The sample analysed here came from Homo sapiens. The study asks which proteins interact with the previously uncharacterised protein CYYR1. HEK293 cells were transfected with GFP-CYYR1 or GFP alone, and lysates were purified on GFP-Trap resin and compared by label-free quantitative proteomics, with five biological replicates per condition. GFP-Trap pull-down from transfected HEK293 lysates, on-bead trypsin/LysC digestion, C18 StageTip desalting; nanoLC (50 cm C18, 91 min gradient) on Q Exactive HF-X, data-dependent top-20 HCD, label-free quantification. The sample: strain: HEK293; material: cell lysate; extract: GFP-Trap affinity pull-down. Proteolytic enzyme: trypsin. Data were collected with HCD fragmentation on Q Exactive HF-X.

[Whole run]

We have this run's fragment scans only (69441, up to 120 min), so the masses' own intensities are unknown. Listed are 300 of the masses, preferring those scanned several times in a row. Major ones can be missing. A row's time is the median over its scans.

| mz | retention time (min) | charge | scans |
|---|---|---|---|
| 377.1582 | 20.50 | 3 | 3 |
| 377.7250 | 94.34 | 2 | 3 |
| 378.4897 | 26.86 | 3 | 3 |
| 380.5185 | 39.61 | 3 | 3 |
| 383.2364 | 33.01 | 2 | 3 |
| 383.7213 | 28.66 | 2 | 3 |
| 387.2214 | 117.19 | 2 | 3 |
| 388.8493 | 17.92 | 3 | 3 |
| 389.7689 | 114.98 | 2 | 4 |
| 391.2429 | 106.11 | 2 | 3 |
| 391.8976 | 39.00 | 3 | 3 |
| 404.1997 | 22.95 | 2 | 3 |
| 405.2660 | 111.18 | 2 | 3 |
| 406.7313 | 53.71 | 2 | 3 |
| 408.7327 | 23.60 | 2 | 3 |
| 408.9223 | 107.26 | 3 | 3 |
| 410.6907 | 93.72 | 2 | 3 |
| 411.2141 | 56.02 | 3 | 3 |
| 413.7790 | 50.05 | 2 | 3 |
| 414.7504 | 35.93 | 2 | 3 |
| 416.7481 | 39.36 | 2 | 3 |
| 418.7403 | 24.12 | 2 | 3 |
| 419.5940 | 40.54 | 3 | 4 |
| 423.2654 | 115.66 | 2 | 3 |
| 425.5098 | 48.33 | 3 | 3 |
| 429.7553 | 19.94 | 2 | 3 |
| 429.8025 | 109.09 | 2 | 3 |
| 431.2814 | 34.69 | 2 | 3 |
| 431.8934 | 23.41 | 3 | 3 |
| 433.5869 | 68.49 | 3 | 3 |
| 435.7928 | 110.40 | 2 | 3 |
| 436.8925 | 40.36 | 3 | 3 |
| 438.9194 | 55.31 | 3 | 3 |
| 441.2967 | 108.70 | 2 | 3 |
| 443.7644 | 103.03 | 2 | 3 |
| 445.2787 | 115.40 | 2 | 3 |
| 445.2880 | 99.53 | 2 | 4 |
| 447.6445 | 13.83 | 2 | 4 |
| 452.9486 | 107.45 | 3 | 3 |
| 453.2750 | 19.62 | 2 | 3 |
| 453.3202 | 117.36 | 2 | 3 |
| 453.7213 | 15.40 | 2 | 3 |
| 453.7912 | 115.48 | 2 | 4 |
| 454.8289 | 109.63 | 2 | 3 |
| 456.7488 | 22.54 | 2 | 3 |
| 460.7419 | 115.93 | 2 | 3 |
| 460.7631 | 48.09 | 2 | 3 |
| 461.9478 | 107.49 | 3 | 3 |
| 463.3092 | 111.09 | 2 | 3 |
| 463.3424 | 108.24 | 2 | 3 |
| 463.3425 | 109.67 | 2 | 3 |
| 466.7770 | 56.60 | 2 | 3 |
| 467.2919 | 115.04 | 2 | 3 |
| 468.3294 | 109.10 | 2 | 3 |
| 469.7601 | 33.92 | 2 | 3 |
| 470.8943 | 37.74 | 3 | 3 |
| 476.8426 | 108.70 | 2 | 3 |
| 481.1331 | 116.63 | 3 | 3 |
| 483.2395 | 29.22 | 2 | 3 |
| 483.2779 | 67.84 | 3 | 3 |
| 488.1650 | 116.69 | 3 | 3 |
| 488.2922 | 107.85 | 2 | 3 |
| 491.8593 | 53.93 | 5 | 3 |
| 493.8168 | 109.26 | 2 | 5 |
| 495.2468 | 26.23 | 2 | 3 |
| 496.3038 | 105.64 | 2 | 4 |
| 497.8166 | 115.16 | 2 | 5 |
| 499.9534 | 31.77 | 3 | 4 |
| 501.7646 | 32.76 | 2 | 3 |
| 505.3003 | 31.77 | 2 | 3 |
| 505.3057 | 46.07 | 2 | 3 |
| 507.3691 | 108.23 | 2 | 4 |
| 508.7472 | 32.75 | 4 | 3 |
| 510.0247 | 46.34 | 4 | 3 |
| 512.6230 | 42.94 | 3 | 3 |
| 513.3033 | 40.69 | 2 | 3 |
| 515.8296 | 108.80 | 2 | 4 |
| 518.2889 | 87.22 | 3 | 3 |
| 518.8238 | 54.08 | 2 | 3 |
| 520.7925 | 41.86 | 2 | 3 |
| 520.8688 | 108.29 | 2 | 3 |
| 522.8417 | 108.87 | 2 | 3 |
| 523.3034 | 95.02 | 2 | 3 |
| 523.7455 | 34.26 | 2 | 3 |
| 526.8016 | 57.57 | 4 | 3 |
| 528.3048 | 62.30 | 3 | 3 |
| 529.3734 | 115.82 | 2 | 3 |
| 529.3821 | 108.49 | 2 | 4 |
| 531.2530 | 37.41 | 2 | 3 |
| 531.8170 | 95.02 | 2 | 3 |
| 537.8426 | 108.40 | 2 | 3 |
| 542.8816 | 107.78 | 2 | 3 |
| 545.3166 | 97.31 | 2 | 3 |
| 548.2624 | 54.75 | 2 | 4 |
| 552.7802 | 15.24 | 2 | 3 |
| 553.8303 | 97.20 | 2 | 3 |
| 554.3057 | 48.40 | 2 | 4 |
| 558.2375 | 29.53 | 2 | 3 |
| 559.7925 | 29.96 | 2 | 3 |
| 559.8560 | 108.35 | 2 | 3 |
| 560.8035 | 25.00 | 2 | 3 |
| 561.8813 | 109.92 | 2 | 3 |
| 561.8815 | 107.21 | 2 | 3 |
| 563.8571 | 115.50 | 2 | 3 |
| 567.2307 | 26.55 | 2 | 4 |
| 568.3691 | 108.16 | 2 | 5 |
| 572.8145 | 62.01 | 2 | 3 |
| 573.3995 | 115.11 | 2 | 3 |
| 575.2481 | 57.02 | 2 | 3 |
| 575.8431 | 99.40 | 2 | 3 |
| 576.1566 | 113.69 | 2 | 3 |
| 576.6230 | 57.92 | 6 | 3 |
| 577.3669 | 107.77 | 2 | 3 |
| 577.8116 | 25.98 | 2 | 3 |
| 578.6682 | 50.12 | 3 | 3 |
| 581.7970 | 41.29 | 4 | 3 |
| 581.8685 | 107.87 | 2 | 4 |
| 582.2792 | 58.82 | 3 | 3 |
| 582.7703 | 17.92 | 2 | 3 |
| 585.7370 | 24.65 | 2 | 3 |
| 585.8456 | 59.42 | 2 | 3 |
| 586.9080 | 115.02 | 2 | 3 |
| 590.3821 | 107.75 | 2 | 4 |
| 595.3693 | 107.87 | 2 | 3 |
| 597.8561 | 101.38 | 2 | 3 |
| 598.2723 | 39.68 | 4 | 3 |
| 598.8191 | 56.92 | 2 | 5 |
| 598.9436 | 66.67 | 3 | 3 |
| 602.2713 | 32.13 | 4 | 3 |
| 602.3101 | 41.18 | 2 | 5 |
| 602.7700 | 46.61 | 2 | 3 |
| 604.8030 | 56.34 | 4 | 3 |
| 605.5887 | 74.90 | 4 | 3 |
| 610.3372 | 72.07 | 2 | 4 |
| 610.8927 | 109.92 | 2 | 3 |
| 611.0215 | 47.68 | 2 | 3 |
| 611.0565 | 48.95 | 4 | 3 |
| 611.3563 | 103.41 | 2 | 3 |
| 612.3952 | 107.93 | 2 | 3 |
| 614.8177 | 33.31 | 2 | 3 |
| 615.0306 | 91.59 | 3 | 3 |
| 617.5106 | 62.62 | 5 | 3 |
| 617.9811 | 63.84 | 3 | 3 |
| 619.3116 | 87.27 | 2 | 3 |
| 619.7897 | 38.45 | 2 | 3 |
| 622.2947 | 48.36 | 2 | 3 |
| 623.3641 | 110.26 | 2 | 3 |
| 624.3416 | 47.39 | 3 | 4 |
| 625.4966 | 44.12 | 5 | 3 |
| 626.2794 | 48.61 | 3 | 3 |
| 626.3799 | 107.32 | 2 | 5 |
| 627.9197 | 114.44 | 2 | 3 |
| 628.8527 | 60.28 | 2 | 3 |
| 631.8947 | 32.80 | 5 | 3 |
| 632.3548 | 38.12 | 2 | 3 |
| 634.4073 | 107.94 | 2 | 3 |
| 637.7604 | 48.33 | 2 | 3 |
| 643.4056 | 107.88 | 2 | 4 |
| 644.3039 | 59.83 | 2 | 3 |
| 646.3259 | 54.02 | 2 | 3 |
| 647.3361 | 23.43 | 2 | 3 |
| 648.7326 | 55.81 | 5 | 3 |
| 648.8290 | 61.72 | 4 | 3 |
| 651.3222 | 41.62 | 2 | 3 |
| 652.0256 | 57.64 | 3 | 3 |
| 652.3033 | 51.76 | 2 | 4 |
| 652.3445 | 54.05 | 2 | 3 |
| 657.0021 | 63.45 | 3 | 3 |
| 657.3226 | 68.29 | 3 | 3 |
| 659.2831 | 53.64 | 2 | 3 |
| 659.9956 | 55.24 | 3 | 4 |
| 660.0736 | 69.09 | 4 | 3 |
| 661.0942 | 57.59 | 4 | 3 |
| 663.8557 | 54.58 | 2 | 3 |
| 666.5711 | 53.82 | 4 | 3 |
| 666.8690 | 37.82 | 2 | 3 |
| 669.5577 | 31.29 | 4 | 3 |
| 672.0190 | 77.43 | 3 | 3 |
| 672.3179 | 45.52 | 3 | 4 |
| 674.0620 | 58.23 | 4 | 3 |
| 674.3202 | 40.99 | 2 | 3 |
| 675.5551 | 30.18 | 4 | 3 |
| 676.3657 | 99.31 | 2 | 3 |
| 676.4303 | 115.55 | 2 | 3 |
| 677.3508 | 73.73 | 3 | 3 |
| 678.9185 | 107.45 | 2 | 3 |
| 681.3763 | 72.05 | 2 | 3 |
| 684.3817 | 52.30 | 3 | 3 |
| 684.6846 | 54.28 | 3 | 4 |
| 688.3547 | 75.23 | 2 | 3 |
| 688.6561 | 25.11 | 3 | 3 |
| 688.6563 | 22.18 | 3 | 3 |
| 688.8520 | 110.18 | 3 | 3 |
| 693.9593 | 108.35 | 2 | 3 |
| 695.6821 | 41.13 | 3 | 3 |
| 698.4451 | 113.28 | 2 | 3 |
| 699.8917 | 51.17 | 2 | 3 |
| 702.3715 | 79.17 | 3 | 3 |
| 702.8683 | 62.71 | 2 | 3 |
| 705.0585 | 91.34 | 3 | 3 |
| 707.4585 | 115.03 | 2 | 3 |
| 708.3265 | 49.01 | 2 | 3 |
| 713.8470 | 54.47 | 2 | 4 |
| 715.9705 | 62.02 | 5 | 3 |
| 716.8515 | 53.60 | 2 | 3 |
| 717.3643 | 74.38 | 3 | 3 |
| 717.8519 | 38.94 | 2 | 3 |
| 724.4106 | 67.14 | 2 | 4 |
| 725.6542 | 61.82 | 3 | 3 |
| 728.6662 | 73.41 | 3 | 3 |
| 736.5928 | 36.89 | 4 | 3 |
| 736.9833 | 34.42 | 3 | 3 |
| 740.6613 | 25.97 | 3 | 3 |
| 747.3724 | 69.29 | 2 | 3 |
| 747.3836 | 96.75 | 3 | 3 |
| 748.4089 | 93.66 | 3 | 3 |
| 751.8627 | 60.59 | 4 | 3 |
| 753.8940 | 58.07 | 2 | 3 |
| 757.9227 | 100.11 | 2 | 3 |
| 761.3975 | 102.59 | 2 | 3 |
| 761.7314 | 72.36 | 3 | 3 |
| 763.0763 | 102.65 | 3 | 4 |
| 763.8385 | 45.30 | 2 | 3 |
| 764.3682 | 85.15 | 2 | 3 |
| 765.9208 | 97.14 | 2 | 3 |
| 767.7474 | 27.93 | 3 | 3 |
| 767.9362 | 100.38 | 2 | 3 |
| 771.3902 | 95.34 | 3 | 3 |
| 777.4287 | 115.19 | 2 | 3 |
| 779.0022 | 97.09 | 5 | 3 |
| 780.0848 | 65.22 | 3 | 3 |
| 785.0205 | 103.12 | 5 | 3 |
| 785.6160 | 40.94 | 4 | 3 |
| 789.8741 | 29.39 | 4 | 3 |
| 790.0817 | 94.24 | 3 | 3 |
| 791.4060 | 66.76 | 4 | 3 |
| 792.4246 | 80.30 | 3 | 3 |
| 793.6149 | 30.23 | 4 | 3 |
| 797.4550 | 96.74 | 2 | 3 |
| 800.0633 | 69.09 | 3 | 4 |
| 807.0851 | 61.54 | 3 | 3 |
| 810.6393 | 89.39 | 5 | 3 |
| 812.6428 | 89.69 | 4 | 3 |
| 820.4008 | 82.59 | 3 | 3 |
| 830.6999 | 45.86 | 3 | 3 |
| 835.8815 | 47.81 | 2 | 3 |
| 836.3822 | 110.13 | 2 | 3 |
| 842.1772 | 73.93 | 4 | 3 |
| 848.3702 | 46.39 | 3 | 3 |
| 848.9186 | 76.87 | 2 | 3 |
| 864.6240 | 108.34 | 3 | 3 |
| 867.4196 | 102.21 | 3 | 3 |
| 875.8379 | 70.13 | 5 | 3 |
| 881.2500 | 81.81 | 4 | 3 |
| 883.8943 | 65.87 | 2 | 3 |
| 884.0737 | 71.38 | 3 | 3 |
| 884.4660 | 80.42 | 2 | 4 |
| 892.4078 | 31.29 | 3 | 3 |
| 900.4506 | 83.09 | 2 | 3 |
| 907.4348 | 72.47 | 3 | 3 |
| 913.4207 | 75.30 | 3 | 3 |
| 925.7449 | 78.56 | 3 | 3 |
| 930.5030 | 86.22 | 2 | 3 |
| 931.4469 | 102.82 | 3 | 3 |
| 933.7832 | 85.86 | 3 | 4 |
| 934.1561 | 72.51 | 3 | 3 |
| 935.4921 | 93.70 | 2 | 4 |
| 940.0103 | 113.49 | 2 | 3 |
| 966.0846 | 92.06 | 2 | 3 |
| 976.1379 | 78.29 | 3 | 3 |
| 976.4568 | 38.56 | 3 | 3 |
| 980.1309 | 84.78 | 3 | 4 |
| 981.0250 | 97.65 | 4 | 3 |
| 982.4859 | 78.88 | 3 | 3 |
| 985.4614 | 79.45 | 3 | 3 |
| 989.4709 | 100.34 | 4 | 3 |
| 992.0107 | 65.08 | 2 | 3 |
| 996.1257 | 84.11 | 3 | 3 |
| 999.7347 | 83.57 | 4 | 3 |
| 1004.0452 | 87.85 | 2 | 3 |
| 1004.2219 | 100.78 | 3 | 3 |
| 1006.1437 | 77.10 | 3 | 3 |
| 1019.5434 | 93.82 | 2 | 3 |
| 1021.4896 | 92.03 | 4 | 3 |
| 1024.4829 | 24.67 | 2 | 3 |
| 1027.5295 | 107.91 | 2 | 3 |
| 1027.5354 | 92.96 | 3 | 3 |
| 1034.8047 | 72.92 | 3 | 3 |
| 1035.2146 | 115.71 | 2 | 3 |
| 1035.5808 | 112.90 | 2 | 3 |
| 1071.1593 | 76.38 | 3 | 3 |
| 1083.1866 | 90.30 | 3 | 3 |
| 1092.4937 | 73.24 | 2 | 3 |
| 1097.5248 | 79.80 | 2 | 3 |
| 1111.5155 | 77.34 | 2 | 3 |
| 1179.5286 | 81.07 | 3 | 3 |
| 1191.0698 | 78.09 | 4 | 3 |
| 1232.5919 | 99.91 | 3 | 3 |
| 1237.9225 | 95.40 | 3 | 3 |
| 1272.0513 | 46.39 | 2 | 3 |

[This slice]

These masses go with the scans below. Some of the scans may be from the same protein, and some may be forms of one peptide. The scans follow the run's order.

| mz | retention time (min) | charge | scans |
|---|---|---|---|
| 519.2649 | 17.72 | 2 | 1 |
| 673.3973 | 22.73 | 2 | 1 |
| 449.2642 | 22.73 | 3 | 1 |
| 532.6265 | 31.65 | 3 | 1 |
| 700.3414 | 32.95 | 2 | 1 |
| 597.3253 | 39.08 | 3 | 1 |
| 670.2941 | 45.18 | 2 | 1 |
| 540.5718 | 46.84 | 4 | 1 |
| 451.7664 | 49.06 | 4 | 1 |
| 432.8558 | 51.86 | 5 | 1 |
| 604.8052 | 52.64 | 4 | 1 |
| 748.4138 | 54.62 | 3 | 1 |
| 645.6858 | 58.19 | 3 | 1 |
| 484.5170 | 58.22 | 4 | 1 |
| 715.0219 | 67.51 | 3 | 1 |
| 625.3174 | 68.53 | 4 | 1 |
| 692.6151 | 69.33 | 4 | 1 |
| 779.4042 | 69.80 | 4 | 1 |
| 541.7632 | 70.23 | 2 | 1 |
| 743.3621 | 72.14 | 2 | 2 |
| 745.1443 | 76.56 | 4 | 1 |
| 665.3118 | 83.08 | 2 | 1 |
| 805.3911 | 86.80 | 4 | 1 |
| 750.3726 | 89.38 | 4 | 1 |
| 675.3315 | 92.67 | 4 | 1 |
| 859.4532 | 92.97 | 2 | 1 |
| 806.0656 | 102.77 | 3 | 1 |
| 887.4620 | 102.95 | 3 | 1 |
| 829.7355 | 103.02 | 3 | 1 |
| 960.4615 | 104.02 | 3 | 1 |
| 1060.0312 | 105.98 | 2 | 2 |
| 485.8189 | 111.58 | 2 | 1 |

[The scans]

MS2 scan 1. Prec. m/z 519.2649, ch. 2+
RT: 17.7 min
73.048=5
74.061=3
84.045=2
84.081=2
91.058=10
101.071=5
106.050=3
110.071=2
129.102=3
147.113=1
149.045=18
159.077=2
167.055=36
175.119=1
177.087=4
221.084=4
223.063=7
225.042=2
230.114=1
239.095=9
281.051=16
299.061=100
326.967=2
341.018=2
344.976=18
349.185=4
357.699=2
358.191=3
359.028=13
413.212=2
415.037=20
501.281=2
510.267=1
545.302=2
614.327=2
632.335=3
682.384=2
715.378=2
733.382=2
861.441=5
Candidates, best first: {"RTLSSSTQAS": "highly likely, 90%"}
Assigned peaks:
ion	m/z
imm T	74.061
imm Q-NH3	84.045
imm Q	101.071
y1	106.050
y2-H2O	159.077
y2	177.087
b7-H2O²⁺	358.191
b5	545.302
b6-H2O	614.327
b6	632.335
b7-H2O	715.378
b7	733.382
b8	861.441

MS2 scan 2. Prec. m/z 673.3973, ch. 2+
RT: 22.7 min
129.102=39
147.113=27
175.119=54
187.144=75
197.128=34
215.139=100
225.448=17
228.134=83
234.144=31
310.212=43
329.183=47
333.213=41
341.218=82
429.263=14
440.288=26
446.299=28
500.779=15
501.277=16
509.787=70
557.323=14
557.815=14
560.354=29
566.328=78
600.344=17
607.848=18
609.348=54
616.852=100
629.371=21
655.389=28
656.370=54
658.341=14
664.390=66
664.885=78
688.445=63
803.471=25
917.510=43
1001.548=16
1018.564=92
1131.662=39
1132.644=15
Candidates, best first: {"ITITNDKGRLSK": "highly likely, 90%"}
Assigned peaks:
ion	m/z
y1-H2O	129.102
y1	147.113
a2	187.144
b2-H2O	197.128
b2	215.139
y2	234.144
b3-H2O	310.212
int ITN	329.183
y9-H2O²⁺	500.779
y9-NH3²⁺	501.277
y9²⁺	509.787
y10-H2O²⁺	557.323
y10-NH3²⁺	557.815
y5	560.354
y10²⁺	566.328
b11²⁺	600.344
y11-H2O²⁺	607.848
y11²⁺	616.852
b6	658.341
parent-H2O²⁺	664.390
parent-NH3²⁺	664.885
y6	688.445
y7	803.471
y8	917.510
y9-NH3	1001.548
y9	1018.564
y10	1131.662

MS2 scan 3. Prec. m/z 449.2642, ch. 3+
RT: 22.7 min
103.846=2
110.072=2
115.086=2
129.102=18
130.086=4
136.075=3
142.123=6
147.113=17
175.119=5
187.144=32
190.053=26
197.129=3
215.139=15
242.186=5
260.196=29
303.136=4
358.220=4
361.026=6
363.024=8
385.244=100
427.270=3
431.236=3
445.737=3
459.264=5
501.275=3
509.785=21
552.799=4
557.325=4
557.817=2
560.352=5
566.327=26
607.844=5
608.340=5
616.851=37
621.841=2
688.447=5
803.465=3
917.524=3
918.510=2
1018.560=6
Same neutral mass as scan 2, at another charge and at about the same time. Shared peaks include that scan's y1, y5, y6, y8, y9, y9²⁺, y10²⁺ and y11²⁺.
Candidates, best first: {"ITITNDKGRLSK": "almost certain, 99%"}
Assigned peaks:
ion	m/z
y1-H2O	129.102
y1-NH3	130.086
y1	147.113
a2	187.144
b2-H2O	197.129
b2	215.139
y8²⁺	459.264
y9-NH3²⁺	501.275
y9²⁺	509.785
y10-H2O²⁺	557.325
y10-NH3²⁺	557.817
y5	560.352
y10²⁺	566.327
y11-H2O²⁺	607.844
y11-NH3²⁺	608.340
y11²⁺	616.851
y6	688.447
y8	917.524
y9	1018.560

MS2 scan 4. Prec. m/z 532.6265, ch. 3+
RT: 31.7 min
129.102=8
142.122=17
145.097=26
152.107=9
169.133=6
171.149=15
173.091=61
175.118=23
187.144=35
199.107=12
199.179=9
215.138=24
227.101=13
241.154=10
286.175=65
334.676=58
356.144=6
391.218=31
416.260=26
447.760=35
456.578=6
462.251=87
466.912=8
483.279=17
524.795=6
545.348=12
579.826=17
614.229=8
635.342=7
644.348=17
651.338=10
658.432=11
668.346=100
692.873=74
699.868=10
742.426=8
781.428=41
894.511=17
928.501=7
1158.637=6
Candidates, best first: {"AAPAQQTTQPGGGKRK": "about even, 60%", "VPAPKTSGNPANSARK picked at isotope +1": "less likely, 5%"}
The fragments do not clearly separate these candidates.
Assigned peaks (top candidate):
ion	m/z
y1-H2O	129.102
y5	545.348
b7	668.346

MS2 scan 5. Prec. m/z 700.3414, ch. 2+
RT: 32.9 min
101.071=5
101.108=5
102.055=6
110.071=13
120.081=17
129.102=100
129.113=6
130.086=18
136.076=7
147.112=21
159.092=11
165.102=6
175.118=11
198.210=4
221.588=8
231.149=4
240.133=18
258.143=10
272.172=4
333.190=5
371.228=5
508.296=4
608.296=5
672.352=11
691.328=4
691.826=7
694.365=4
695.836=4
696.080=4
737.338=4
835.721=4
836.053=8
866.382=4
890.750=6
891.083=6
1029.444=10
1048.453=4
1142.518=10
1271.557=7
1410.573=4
Candidates, best first: {"KEIYEESSTWK": "almost certain, 99%"}
Assigned peaks:
ion	m/z
a1	101.108
imm E	102.055
y1-H2O	129.102
y1-NH3	130.086
imm Y	136.076
y1	147.112
imm W	159.092
b2-H2O	240.133
b2	258.143
y2	333.190
b3	371.228
y5	608.296
parent-H2O²⁺	691.328
parent-NH3²⁺	691.826
y6	737.338
y7	866.382
y8	1029.444
y9	1142.518
y10	1271.557

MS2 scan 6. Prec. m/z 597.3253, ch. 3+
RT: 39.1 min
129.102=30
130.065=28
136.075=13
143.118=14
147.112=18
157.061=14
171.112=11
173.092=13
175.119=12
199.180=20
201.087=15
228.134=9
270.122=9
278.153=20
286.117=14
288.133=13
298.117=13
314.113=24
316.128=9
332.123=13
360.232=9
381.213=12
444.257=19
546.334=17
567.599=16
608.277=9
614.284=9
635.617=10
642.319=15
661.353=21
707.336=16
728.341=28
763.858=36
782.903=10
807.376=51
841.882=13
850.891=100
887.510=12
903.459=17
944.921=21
Candidates, best first: {"LIGRKFGDPVVQSDMK": "highly likely, 90%"}
Assigned peaks:
ion	m/z
y1-H2O	129.102
y1	147.112
a2	199.180
y2	278.153
b8²⁺	444.257
y6	707.336
b8	887.510
y8	903.459

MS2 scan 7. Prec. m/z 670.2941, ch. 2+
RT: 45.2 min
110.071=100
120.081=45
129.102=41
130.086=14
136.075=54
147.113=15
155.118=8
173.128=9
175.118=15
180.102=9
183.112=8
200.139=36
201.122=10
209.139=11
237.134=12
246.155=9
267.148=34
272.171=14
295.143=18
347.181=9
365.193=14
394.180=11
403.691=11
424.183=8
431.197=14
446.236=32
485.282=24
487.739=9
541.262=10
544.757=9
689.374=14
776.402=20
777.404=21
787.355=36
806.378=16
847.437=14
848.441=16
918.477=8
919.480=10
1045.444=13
Candidates, best first: {"FFEEPEDPSSR": "almost certain, 99%"}
Assigned peaks:
ion	m/z
imm F	120.081
y1	175.118
a2	267.148
b2	295.143
y7²⁺	394.180
b3	424.183
y4	446.236
y7	787.355
y9	1045.444

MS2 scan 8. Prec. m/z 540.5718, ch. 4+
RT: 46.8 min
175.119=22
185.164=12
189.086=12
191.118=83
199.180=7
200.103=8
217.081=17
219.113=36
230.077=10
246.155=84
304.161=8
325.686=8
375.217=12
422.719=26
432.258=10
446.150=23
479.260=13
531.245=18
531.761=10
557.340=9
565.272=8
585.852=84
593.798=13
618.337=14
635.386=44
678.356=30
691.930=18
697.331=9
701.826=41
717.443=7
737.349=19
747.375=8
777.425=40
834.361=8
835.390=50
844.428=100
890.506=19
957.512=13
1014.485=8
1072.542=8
Candidates, best first: {"AQIHDLVLVGGSTRIPKVQK": "highly likely, 90%"}
Assigned peaks:
ion	m/z
b2	200.103
int IHDL	479.260
y10²⁺	557.340
b5	565.272
y11²⁺	585.852
y12²⁺	635.386
b6	678.356
y13²⁺	691.930
b7	777.425
b8	890.506

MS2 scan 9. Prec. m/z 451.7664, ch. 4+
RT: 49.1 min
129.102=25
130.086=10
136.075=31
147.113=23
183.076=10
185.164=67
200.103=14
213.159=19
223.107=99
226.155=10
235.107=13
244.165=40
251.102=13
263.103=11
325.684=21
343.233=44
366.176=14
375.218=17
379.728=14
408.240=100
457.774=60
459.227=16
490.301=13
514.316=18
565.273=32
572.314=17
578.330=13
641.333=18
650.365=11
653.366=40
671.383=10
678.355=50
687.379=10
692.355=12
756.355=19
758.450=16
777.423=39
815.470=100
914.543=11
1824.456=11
Relative to scan 8, this peptide measures about 355.22 Da lighter. Shared peaks include scan 8's b2, b5, b6 and b7. Moved by the same mass, divided by the ion's charge: that scan's y10²⁺ to 379.728 (y7²⁺ here), y11²⁺ to 408.240 (y8²⁺ here), y12²⁺ to 457.774 (y9²⁺ here), y13²⁺ to 514.316 (y10²⁺ here).
Candidates, best first: {"AQIHDLVLVGGSTRIPK": "almost certain, 99%"}
Assigned peaks:
ion	m/z
y1-H2O	129.102
y1-NH3	130.086
y1	147.113
b2-NH3	183.076
int LV-CO	185.164
b2	200.103
int LV	213.159
y2-H2O	226.155
y2	244.165
int IHD	366.176
y7²⁺	379.728
y8²⁺	408.240
y9²⁺	457.774
y10²⁺	514.316
b5	565.273
a6	650.365
b6	678.355
y7	758.450
b7	777.423
y8	815.470
y9	914.543

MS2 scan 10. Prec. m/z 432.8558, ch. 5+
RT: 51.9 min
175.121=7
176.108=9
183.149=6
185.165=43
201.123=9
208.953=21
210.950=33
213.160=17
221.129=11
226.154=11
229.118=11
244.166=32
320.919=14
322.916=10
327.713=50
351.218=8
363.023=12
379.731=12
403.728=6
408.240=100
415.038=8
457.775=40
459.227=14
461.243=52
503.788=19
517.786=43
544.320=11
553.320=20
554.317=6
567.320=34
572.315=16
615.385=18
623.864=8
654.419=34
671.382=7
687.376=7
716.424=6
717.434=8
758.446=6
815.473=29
Compared with scan 9, the neutral mass is about 356.21 Da heavier. Recurring here: scan 9's y2, y7, y7²⁺, y8, y8²⁺ and y9²⁺.
Candidates, best first: {"LDKAQIHDLVLVGGSTRIPK": "almost certain, 99%"}
Assigned peaks:
ion	m/z
int LV-CO	185.165
a2	201.123
int LV	213.160
y2-H2O	226.154
b2	229.118
y2	244.166
y6²⁺	351.218
y7²⁺	379.731
b7²⁺	403.728
y8²⁺	408.240
y9²⁺	457.775
b8²⁺	461.243
b9²⁺	517.786
b10²⁺	567.320
b11²⁺	623.864
y7	758.446
y8	815.473

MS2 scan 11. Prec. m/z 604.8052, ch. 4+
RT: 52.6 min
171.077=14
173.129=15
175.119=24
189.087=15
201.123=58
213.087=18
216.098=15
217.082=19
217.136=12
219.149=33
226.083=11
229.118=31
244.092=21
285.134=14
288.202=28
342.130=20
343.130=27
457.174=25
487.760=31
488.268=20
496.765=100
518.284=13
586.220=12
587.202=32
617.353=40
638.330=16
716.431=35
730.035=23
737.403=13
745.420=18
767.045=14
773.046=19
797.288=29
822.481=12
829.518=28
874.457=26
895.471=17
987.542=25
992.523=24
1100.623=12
Candidates, best first: {"VENEDMNKDQILLEKEAELR": "highly likely, 90%"}
Assigned peaks:
ion	m/z
y1	175.119
a2	201.123
b2	229.118
y2	288.202
y18³⁺	730.035
y6	745.420
y19³⁺	773.046
y7	874.457
y8	987.542
y9	1100.623

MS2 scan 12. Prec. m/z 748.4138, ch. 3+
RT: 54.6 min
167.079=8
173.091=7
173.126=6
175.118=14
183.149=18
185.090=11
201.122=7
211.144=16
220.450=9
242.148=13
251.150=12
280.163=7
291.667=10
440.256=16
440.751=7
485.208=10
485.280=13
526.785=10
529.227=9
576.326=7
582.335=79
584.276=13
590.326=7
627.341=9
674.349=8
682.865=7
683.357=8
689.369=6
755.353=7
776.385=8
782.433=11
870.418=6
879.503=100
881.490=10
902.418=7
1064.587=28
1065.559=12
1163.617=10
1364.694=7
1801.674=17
Candidates, best first: {"EQRPRERPGFPPRGPRPGR picked at isotope +1": "less likely, 30%", "AKTELVTAHLVQVFDAFTPR": "less likely, 10%"}
The fragments do not clearly separate these candidates.
Assigned peaks (top candidate):
ion	m/z
y1	175.118
b10²⁺	627.341

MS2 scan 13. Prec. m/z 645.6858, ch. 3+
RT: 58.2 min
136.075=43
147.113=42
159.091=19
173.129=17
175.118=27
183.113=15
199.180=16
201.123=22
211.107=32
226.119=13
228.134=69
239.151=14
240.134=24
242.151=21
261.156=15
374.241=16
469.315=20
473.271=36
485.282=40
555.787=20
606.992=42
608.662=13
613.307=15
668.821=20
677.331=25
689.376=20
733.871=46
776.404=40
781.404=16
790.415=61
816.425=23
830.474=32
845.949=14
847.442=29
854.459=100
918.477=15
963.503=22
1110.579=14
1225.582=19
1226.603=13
Candidates, best first: {"VQKLLQDFFNGRDLNK": "almost certain, 99%"}
Assigned peaks:
ion	m/z
y1	147.113
b2-NH3	211.107
b2	228.134
int LQ	242.151
y2	261.156
y3	374.241
b4	469.315
y9²⁺	555.787
y10²⁺	613.307
y11-NH3²⁺	668.821
y11²⁺	677.331
y12²⁺	733.871
b13²⁺	781.404
y13²⁺	790.415
y7	816.425
y14-NH3²⁺	845.949
y14²⁺	854.459
y15²⁺	918.477
y8	963.503
y9	1110.579
y10	1225.582

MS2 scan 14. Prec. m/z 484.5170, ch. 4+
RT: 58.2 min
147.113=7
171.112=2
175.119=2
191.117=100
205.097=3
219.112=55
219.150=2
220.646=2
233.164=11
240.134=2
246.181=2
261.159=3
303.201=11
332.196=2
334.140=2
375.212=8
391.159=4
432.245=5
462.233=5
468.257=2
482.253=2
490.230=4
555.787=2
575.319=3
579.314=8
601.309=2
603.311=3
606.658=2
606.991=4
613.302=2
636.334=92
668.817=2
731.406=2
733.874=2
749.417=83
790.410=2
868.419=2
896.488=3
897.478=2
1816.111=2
Same neutral mass as scan 13, in a different charge state and at about the same time. The peaks in common include scan 13's y1, y2, y9²⁺, y10²⁺, y12²⁺ and y13²⁺.
Candidates, best first: {"VQKLLQDFFNGRDLNK": "highly likely, 90%"}
Assigned peaks:
ion	m/z
y1	147.113
y2	261.159
y8²⁺	482.253
y9²⁺	555.787
y10²⁺	613.302
y11-NH3²⁺	668.817
y12²⁺	733.874
y13²⁺	790.410
Looks chimeric with: AFIGFEGVK [z=2] - b2 219.112, y2 246.181, y3 303.201, b3 332.196, y4 432.245, y5 579.314, y6 636.334, y7 749.417, y8 896.488

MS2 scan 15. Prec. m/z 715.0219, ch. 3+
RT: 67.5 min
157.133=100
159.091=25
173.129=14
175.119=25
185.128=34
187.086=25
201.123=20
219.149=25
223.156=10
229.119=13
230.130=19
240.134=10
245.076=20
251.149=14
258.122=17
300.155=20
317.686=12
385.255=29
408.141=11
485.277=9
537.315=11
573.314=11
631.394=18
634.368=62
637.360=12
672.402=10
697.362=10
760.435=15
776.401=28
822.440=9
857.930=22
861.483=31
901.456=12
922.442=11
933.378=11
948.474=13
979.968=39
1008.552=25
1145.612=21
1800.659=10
Candidates, best first: {"ALDEYYDKHFTEFVPLR": "almost certain, 99%"}
Assigned peaks:
ion	m/z
a2	157.133
y1	175.119
b2	185.128
int LD-CO	201.123
int LD	229.119
int DE	245.076
b3	300.155
y3	385.255
int DEY	408.141
y9²⁺	573.314
y5	631.394
y10²⁺	637.360
y6	760.435
y12²⁺	776.401
y13²⁺	857.930
y7	861.483
y14²⁺	922.442
y15²⁺	979.968
y8	1008.552
y9	1145.612

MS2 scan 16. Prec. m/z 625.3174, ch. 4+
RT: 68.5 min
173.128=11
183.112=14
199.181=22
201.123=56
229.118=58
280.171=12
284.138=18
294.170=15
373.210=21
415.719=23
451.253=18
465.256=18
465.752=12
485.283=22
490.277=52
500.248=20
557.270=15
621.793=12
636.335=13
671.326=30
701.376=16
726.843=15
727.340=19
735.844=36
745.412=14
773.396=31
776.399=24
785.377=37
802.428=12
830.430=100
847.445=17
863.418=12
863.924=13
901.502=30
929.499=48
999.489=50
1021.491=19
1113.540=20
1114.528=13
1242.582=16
Candidates, best first: {"GRLYPWGVVEVENPEHNDFLK": "almost certain, 99%"}
Assigned peaks:
ion	m/z
int VE-CO	201.123
int VE	229.118
int PW	284.138
b5²⁺	294.170
b7²⁺	415.719
b8²⁺	465.256
b4	490.277
y8²⁺	500.248
y9²⁺	557.270
y10²⁺	621.793
y5	636.335
y11²⁺	671.326
y12-H2O²⁺	726.843
y12-NH3²⁺	727.340
y12²⁺	735.844
y13²⁺	785.377
b7	830.430
a8	901.502
b8	929.499
y8	999.489
y9	1113.540
y10	1242.582

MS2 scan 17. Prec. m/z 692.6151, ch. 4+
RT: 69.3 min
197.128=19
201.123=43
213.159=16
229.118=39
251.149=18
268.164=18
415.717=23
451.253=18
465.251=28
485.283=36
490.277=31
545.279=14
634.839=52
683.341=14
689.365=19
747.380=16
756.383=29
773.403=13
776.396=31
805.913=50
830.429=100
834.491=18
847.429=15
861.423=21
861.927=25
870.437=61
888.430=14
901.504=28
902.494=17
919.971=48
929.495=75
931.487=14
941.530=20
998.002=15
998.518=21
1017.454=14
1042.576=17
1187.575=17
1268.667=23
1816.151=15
Against scan 16, the neutral mass is about 269.19 Da heavier. Shared peaks include scan 16's b4, b7, b7²⁺, b8 and b8²⁺. Shifted by that mass, divided by the ion's charge: scan 16's y8 to 1268.667 (y10 here), y8²⁺ to 634.839 (y10²⁺ here), y10²⁺ to 756.383 (y12²⁺ here), y11²⁺ to 805.913 (y13²⁺ here), y12²⁺ to 870.437 (y14²⁺ here).
Candidates, best first: {"GRLYPWGVVEVENPEHNDFLKLR": "highly likely, 90%"}
Assigned peaks:
ion	m/z
int VE-CO	201.123
int VE	229.118
b7²⁺	415.717
b8²⁺	465.251
b4	490.277
y10²⁺	634.839
y11-NH3²⁺	683.341
y12-H2O²⁺	747.380
y12²⁺	756.383
b6	773.403
y13²⁺	805.913
b7	830.429
y14-H2O²⁺	861.423
y14-NH3²⁺	861.927
y14²⁺	870.437
a8	901.504
y15²⁺	919.971
b8	929.495
y8	1042.576
y10	1268.667

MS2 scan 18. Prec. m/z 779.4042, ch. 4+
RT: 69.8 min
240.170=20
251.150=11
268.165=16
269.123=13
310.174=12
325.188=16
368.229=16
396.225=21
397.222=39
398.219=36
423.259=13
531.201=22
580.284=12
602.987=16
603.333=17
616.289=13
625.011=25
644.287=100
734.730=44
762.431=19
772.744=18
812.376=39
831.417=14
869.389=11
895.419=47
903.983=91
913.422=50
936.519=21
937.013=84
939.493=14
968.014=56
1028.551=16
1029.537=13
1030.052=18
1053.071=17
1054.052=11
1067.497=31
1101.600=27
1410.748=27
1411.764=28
Candidates, best first: {"[Acetyl]-M[Oxidation]FHGIPATPGIGAPGNKPELYEEVKLYK": "highly likely, 90%"}
Assigned peaks:
ion	m/z
int GIP	268.165
int PGN	269.123
y2	310.174
int PGIG	325.188
int PGIGA	396.225
int PGNK	397.222
y3	423.259
b4	531.201
b5-CH4SO	580.284
y15³⁺	602.987
a5	616.289
b5	644.287
y20³⁺	734.730
y6-NH3	762.431
b7	812.376
b8-H2O	895.419
y15²⁺	903.983
b8	913.422
y16²⁺	939.493
y17²⁺	968.014
y19²⁺	1053.071
b10	1067.497
y20²⁺	1101.600
y11	1410.748
y11 M+1	1411.764

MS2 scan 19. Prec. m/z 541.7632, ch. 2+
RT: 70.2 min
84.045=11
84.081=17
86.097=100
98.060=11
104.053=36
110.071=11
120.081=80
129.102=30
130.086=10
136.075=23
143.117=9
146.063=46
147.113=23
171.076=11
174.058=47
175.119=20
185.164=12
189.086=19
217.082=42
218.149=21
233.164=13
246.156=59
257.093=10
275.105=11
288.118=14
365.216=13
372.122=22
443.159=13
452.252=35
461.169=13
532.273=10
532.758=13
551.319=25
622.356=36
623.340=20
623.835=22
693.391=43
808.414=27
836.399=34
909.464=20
Candidates, best first: {"[Acetyl]-MTDAAVSFAK": "almost certain, 99%"}
Assigned peaks:
ion	m/z
imm K-NH3	84.081
imm M	104.053
imm F	120.081
y1-H2O	129.102
y1-NH3	130.086
a1	146.063
y1	147.113
b1	174.058
int TD-CO	189.086
int TD	217.082
y2	218.149
b2-H2O	257.093
b2	275.105
int TDA	288.118
y3	365.216
b3-H2O	372.122
b4-H2O	443.159
y4	452.252
b4	461.169
parent-H2O²⁺	532.758
y5	551.319
y6	622.356
y7	693.391
y8	808.414
y9	909.464

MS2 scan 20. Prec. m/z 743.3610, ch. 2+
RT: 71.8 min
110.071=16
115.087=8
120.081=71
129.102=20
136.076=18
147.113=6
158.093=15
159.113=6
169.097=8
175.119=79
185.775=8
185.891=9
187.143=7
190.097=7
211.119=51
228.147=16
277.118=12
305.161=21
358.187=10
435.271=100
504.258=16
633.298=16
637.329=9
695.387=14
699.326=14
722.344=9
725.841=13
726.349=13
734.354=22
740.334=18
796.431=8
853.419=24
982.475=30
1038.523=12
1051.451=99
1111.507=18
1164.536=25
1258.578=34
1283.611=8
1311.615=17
Candidates, best first: {"ARFEELCSDLFR": "almost certain, 99%"}
Assigned peaks:
ion	m/z
imm F	120.081
y1-NH3	158.093
y1	175.119
b2-NH3	211.119
b2	228.147
int FE	277.118
y2-NH3	305.161
b3-NH3	358.187
y3	435.271
b4	504.258
b5	633.298
y5	637.329
y11-NH3²⁺	699.326
parent-H2O²⁺	734.354
y6	740.334
y7	853.419
y8	982.475
b9	1051.451
y9	1111.507
b10	1164.536
y10	1258.578
a11	1283.611
b11	1311.615

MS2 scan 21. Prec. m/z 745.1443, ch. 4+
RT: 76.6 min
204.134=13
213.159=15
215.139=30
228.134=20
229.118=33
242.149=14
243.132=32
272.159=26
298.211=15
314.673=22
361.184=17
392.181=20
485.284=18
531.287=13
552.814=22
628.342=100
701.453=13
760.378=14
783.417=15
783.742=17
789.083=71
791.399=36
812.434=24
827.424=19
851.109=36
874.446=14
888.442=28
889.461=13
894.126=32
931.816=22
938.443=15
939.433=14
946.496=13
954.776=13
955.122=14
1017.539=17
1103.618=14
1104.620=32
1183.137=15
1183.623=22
Candidates, best first: {"AIIEADPLTTTREVAEELNVNHSTVVR": "about even, 60%"}
Assigned peaks:
ion	m/z
b3	298.211
y21³⁺	789.083
y7	812.434
y22³⁺	827.424
y23³⁺	851.109
y24³⁺	894.126
y25³⁺	931.816
y21²⁺	1183.137
Looks chimeric with: DLYANTVLSGGTTM[Oxidation]YPGIADR [z=3] - b2 229.118, y3 361.184, b3 392.181, y5 531.287, y6 628.342, y7 791.399, y8 938.443

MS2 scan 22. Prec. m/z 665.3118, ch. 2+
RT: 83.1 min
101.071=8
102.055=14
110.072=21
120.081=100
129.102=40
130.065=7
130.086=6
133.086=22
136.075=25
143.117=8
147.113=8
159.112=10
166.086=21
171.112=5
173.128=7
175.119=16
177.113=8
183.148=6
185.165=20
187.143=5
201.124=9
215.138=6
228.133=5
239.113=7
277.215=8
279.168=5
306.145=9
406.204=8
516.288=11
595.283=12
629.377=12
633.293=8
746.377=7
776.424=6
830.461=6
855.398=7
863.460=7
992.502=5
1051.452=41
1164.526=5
Relative to scan 20, the neutral mass is about 156.10 Da lighter. Shared peaks include that scan's b5, b9 and b10. Moved by the same mass: that scan's y3 to 279.168 (y2 here).
Candidates, best first: {"ARFEELCSDLF": "more likely than not, 65%"}
Assigned peaks:
ion	m/z
imm E	102.055
imm F	120.081
y1	166.086
y2	279.168
b5	633.293
b6	746.377
b9	1051.452
b10	1164.526

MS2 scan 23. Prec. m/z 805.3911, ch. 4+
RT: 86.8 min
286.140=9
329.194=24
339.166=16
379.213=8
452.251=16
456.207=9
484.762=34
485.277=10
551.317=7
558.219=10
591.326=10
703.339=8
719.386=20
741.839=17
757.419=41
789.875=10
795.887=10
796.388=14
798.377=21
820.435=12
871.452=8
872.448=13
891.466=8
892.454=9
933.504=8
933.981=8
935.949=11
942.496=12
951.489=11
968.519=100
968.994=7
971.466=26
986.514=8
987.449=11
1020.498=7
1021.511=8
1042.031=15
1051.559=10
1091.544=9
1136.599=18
Candidates, best first: {"HGLRQDAQQEDFGIFQAWAEATGAYVPGR": "highly likely, 90%"}
Assigned peaks:
ion	m/z
y3	329.194
y5	591.326
y7	719.386
b13²⁺	741.839
b14-NH3²⁺	789.875
b14²⁺	798.377
y8	820.435
y9	891.466
b16²⁺	935.949
b17²⁺	971.466
y10	1020.498
y11	1091.544
Looks chimeric with: APSAEVEMTAYVILAHVTAQPAPNPEDLKR [z=4] - b5 456.207, y6 757.419, y8 968.519, b10 987.449

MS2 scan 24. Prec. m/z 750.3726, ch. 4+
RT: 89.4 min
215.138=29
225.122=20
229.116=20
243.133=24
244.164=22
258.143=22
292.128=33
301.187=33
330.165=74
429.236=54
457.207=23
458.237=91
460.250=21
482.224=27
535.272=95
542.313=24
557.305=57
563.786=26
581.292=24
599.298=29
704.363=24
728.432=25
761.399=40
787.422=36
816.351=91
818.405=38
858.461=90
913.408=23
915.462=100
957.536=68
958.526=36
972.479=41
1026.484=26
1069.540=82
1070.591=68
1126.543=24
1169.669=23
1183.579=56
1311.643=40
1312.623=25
Candidates, best first: {"ELEQVCNPIISGLYQGAGGPGPGGFGAQGPK": "almost certain, 99%"}
Assigned peaks:
ion	m/z
a2	215.138
b2-H2O	225.122
b2	243.133
y2	244.164
int ISG	258.143
int YQ	292.128
y3	301.187
y4	429.236
y10²⁺	458.237
b4-H2O	482.224
y12²⁺	535.272
y6	557.305
y13²⁺	563.786
b5-H2O	581.292
b5	599.298
y7	704.363
y8	761.399
b7	816.351
y9	818.405
b8	913.408
y10	915.462
y11	972.479
b9	1026.484
y12	1069.540
y13	1126.543
y14	1183.579
y16	1311.643

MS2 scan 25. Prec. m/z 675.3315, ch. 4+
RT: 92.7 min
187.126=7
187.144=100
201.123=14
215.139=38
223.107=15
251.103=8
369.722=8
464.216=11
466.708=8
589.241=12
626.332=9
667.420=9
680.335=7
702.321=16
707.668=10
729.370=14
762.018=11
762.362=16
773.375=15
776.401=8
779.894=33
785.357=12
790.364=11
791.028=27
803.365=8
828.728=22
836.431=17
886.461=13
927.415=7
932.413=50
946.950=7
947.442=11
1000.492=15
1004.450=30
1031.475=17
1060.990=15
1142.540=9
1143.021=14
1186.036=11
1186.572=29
Candidates, best first: {"TIISYIDEQFERYLHDESGLNR": "highly likely, 90%"}
Assigned peaks:
ion	m/z
a2	187.144
int IS	201.123
b2	215.139
int SY-CO	223.107
int SY	251.103
y8²⁺	464.216
y11²⁺	680.335
y17³⁺	707.668
y18³⁺	762.018
y7	790.364
y19³⁺	791.028
y20³⁺	828.728
b14²⁺	886.461
y8	927.415
y15²⁺	946.950
y16²⁺	1004.450
y17²⁺	1060.990
y18²⁺	1142.540
y19²⁺	1186.036
y10-NH3	1186.572

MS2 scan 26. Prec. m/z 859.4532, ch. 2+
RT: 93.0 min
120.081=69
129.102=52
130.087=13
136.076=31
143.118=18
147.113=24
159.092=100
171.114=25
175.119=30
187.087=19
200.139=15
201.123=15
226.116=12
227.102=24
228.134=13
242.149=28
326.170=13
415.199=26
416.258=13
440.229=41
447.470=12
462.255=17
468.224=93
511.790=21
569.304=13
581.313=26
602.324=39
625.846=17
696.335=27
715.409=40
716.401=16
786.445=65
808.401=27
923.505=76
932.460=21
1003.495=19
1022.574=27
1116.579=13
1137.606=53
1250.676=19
Candidates, best first: {"[Gln->pyro-Glu]-QGLWLDVHALGELQR": "almost certain, 99%"}
Assigned peaks:
ion	m/z
int GL-CO	143.118
imm W	159.092
int GL	171.114
y1	175.119
int LQ	242.149
int WLD	415.199
y3	416.258
a4	440.229
y8²⁺	462.255
b4	468.224
y9²⁺	511.790
y10²⁺	569.304
b5	581.313
y5	602.324
y11²⁺	625.846
b6	696.335
y6	715.409
y7	786.445
y8	923.505
b8	932.460
b9	1003.495
y9	1022.574
b10	1116.579
y10	1137.606
y11	1250.676

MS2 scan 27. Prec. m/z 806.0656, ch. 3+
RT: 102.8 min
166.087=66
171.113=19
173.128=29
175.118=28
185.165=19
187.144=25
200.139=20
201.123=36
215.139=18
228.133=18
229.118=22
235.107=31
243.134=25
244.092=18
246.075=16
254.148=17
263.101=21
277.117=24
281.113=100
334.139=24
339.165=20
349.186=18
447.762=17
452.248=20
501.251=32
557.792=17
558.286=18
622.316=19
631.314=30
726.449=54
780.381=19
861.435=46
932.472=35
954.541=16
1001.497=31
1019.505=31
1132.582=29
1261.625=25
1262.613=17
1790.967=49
Candidates, best first: {"RTLSSSTQASLEIDSLFEGIDF": "highly likely, 90%"}
Assigned peaks:
ion	m/z
y1	166.087
int GI	171.113
int LS-CO	173.128
int TL-CO	187.144
int LS	201.123
int TL	215.139
int ID	229.118
int LE	243.134
y2-H2O	263.101
int FE	277.117
y2	281.113
int FEG	334.139
b10-H2O²⁺	501.251
b11-H2O²⁺	557.792
b11-NH3²⁺	558.286
b12-H2O²⁺	622.316
b12²⁺	631.314
b15-NH3²⁺	780.381
b8	861.435
b9	932.472
b10-H2O	1001.497
b10	1019.505
b11	1132.582
b12	1261.625

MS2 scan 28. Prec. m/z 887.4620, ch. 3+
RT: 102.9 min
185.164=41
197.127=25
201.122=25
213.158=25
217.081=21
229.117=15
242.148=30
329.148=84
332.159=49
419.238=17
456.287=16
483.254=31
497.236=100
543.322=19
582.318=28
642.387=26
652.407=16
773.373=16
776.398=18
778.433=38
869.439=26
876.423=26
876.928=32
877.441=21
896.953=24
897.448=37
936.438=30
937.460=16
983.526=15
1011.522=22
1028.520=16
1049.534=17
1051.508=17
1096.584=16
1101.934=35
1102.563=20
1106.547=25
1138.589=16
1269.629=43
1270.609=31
Candidates, best first: {"MKEIAEAYLGYPVTNAVITVPAYF": "highly likely, 90%"}
Assigned peaks:
ion	m/z
y2	329.148
int PAY	332.159
int PVTNA	483.254
y4	497.236
int PVTNAV	582.318
b7	773.373
b16²⁺	876.423
b16²⁺ M+1	876.928
b8	936.438
b9	1049.534
b10	1106.547
b11	1269.629

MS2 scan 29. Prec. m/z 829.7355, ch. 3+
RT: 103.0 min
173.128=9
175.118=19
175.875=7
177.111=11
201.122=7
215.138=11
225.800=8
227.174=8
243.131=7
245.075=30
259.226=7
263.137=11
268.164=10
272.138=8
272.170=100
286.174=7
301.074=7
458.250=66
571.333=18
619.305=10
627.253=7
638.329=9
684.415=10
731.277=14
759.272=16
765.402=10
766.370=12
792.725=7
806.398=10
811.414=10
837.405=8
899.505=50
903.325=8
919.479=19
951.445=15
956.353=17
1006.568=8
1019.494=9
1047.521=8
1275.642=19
Candidates, best first: {"IKSDYAQLLEDMQNAFRSLED picked at isotope +1": "highly likely, 90%"}
Assigned peaks:
ion	m/z
y2-H2O	245.075
y5	619.305
y6	766.370
b7	806.398
y7	837.405
b8	919.479
y8	951.445

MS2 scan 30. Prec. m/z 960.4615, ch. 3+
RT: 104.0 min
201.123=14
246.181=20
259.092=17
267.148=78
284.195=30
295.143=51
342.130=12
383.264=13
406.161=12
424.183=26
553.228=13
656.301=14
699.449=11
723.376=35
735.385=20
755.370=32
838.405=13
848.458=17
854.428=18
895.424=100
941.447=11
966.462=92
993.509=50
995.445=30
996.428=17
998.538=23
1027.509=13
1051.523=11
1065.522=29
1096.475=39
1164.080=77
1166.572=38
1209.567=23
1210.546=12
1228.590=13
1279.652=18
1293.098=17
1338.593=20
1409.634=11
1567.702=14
Compared with scan 7, the neutral mass is about 1539.79 Da heavier. Shared peaks include scan 7's b2 and b3. Shifted by that mass, divided by the ion's charge: that scan's y7²⁺ to 1164.080 (y21²⁺ here).
Candidates, best first: {"FFEEPEDPSSRSFFSEIISSISDVK": "highly likely, 90%"}
Assigned peaks:
ion	m/z
y2	246.181
a2	267.148
b2	295.143
int PED	342.130
int FEE	406.161
b3	424.183
b4	553.228
y7	735.385
y8	848.458
y18²⁺	993.509
y21²⁺	1164.080
y22²⁺	1228.590
y23²⁺	1293.098

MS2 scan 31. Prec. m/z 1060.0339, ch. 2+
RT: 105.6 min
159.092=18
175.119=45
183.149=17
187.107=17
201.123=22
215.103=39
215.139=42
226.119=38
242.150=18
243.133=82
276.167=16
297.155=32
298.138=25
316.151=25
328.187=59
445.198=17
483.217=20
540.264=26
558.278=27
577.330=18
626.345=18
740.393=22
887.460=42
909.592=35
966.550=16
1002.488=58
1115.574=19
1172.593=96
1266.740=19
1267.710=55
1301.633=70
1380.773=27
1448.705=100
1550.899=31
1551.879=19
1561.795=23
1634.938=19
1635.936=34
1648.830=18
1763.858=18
Candidates, best first: {"LEIDSLFEGIDFYTSITR": "almost certain, 99%"}
Assigned peaks:
ion	m/z
y1	175.119
int SL	201.123
a2	215.139
b2	243.133
y2	276.167
int IDS-H2O	298.138
int IDS	316.151
b5-H2O	540.264
b5	558.278
y5	577.330
y6	740.393
y7	887.460
y8	1002.488
y9	1115.574
y10	1172.593
y11	1301.633
y12	1448.705
y13	1561.795
y14	1648.830
y15	1763.858

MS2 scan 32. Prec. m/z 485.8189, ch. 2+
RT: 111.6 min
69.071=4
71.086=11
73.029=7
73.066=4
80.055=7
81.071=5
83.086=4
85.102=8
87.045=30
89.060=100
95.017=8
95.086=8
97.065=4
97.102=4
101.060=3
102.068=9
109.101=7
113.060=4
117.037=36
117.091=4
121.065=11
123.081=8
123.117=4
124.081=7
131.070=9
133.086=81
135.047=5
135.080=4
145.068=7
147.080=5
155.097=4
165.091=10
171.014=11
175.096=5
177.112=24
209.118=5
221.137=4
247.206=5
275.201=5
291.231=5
Candidates, best first: unidentified

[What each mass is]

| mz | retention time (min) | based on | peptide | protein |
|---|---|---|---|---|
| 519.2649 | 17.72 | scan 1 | RTLSSSTQAS | HSPA1A (or a close relative) |
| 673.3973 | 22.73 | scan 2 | ITITNDKGRLSK | HSPA1A (or a close relative) |
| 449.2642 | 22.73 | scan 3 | ITITNDKGRLSK | HSPA1A (or a close relative) |
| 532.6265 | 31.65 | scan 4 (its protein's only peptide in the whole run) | AAPAQQTTQPGGGKRK (uncertain) | THUMPD1, if the peptide is right (rests on one peptide) |
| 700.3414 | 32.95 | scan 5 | KEIYEESSTWK | MOCS2 |
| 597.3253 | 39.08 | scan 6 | LIGRKFGDPVVQSDMK | HSPA1A |
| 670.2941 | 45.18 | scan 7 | FFEEPEDPSSR | PPP2R2D |
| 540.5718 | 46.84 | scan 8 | AQIHDLVLVGGSTRIPKVQK | HSPA1A |
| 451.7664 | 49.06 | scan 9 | AQIHDLVLVGGSTRIPK | HSPA1A |
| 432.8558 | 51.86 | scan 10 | LDKAQIHDLVLVGGSTRIPK | HSPA1A |
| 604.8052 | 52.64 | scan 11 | VENEDMNKDQILLEKEAELR | SEPTIN2 |
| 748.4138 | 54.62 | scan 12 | EQRPRERPGFPPRGPRPGR picked at isotope +1 (only a guess) | - |
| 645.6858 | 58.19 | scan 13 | VQKLLQDFFNGRDLNK | HSPA1A |
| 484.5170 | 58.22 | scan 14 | VQKLLQDFFNGRDLNK | HSPA1A |
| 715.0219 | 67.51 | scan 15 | ALDEYYDKHFTEFVPLR | ATP6V1A |
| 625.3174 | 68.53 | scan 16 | GRLYPWGVVEVENPEHNDFLK | SEPTIN2 |
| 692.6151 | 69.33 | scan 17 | GRLYPWGVVEVENPEHNDFLKLR | SEPTIN2 |
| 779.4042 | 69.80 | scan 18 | [Acetyl]-M[Oxidation]FHGIPATPGIGAPGNKPELYEEVKLYK | VPS28 |
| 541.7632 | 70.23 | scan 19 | [Acetyl]-MTDAAVSFAK | SLC25A5 |
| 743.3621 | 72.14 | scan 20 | ARFEELCSDLFR | HSPA1A (or a close relative) |
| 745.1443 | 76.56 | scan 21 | AIIEADPLTTTREVAEELNVNHSTVVR (uncertain) | SETMAR, if the peptide is right |
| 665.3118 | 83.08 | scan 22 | ARFEELCSDLF (uncertain) | HSPA1A (or a close relative), if the peptide is right |
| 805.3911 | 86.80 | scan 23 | HGLRQDAQQEDFGIFQAWAEATGAYVPGR | IRF3 |
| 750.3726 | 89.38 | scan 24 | ELEQVCNPIISGLYQGAGGPGPGGFGAQGPK | HSPA1A |
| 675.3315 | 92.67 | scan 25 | TIISYIDEQFERYLHDESGLNR | SEPTIN2 |
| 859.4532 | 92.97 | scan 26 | [Gln->pyro-Glu]-QGLWLDVHALGELQR | AARS2 |
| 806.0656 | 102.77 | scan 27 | RTLSSSTQASLEIDSLFEGIDF | HSPA1A |
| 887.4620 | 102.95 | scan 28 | MKEIAEAYLGYPVTNAVITVPAYF | HSPA1A |
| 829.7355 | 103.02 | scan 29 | IKSDYAQLLEDMQNAFRSLED picked at isotope +1 | ATP6V1A |
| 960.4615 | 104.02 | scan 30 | FFEEPEDPSSRSFFSEIISSISDVK | PPP2R2D |
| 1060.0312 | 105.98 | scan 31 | LEIDSLFEGIDFYTSITR | HSPA1A |
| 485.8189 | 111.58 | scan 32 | unlabelled | - |

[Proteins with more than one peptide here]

- Scans 1, 2, 3, 6, 8, 9, 10, 13, 14, 20, 24, 27, 28 and 31: 12 peptides of Heat shock 70 kDa protein 1A (HSPA1A, P0DMV8). These scans cover residues 73-88, 127-150, 272-311, 326-361, 501-512 and 598-628 of its 641 residues. 3 of the peptides could also come from a close relative. Scan 22 may belong here too.
- Scans 7 and 30: 2 peptides of Serine/threonine-protein phosphatase 2A 55 kDa regulatory subunit B delta isoform (PPP2R2D, Q66LE6). These scans cover residues 274-298 of its 453 residues.
- Scans 11, 16, 17 and 25: 4 peptides of Septin-2 (SEPTIN2, Q15019). These scans cover residues 117-138, 255-277 and 311-330 of its 361 residues.
- Scans 15 and 29: 2 peptides of V-type proton ATPase catalytic subunit A (ATP6V1A, P38606). These scans cover residues 460-476 and 597-617 of its 617 residues.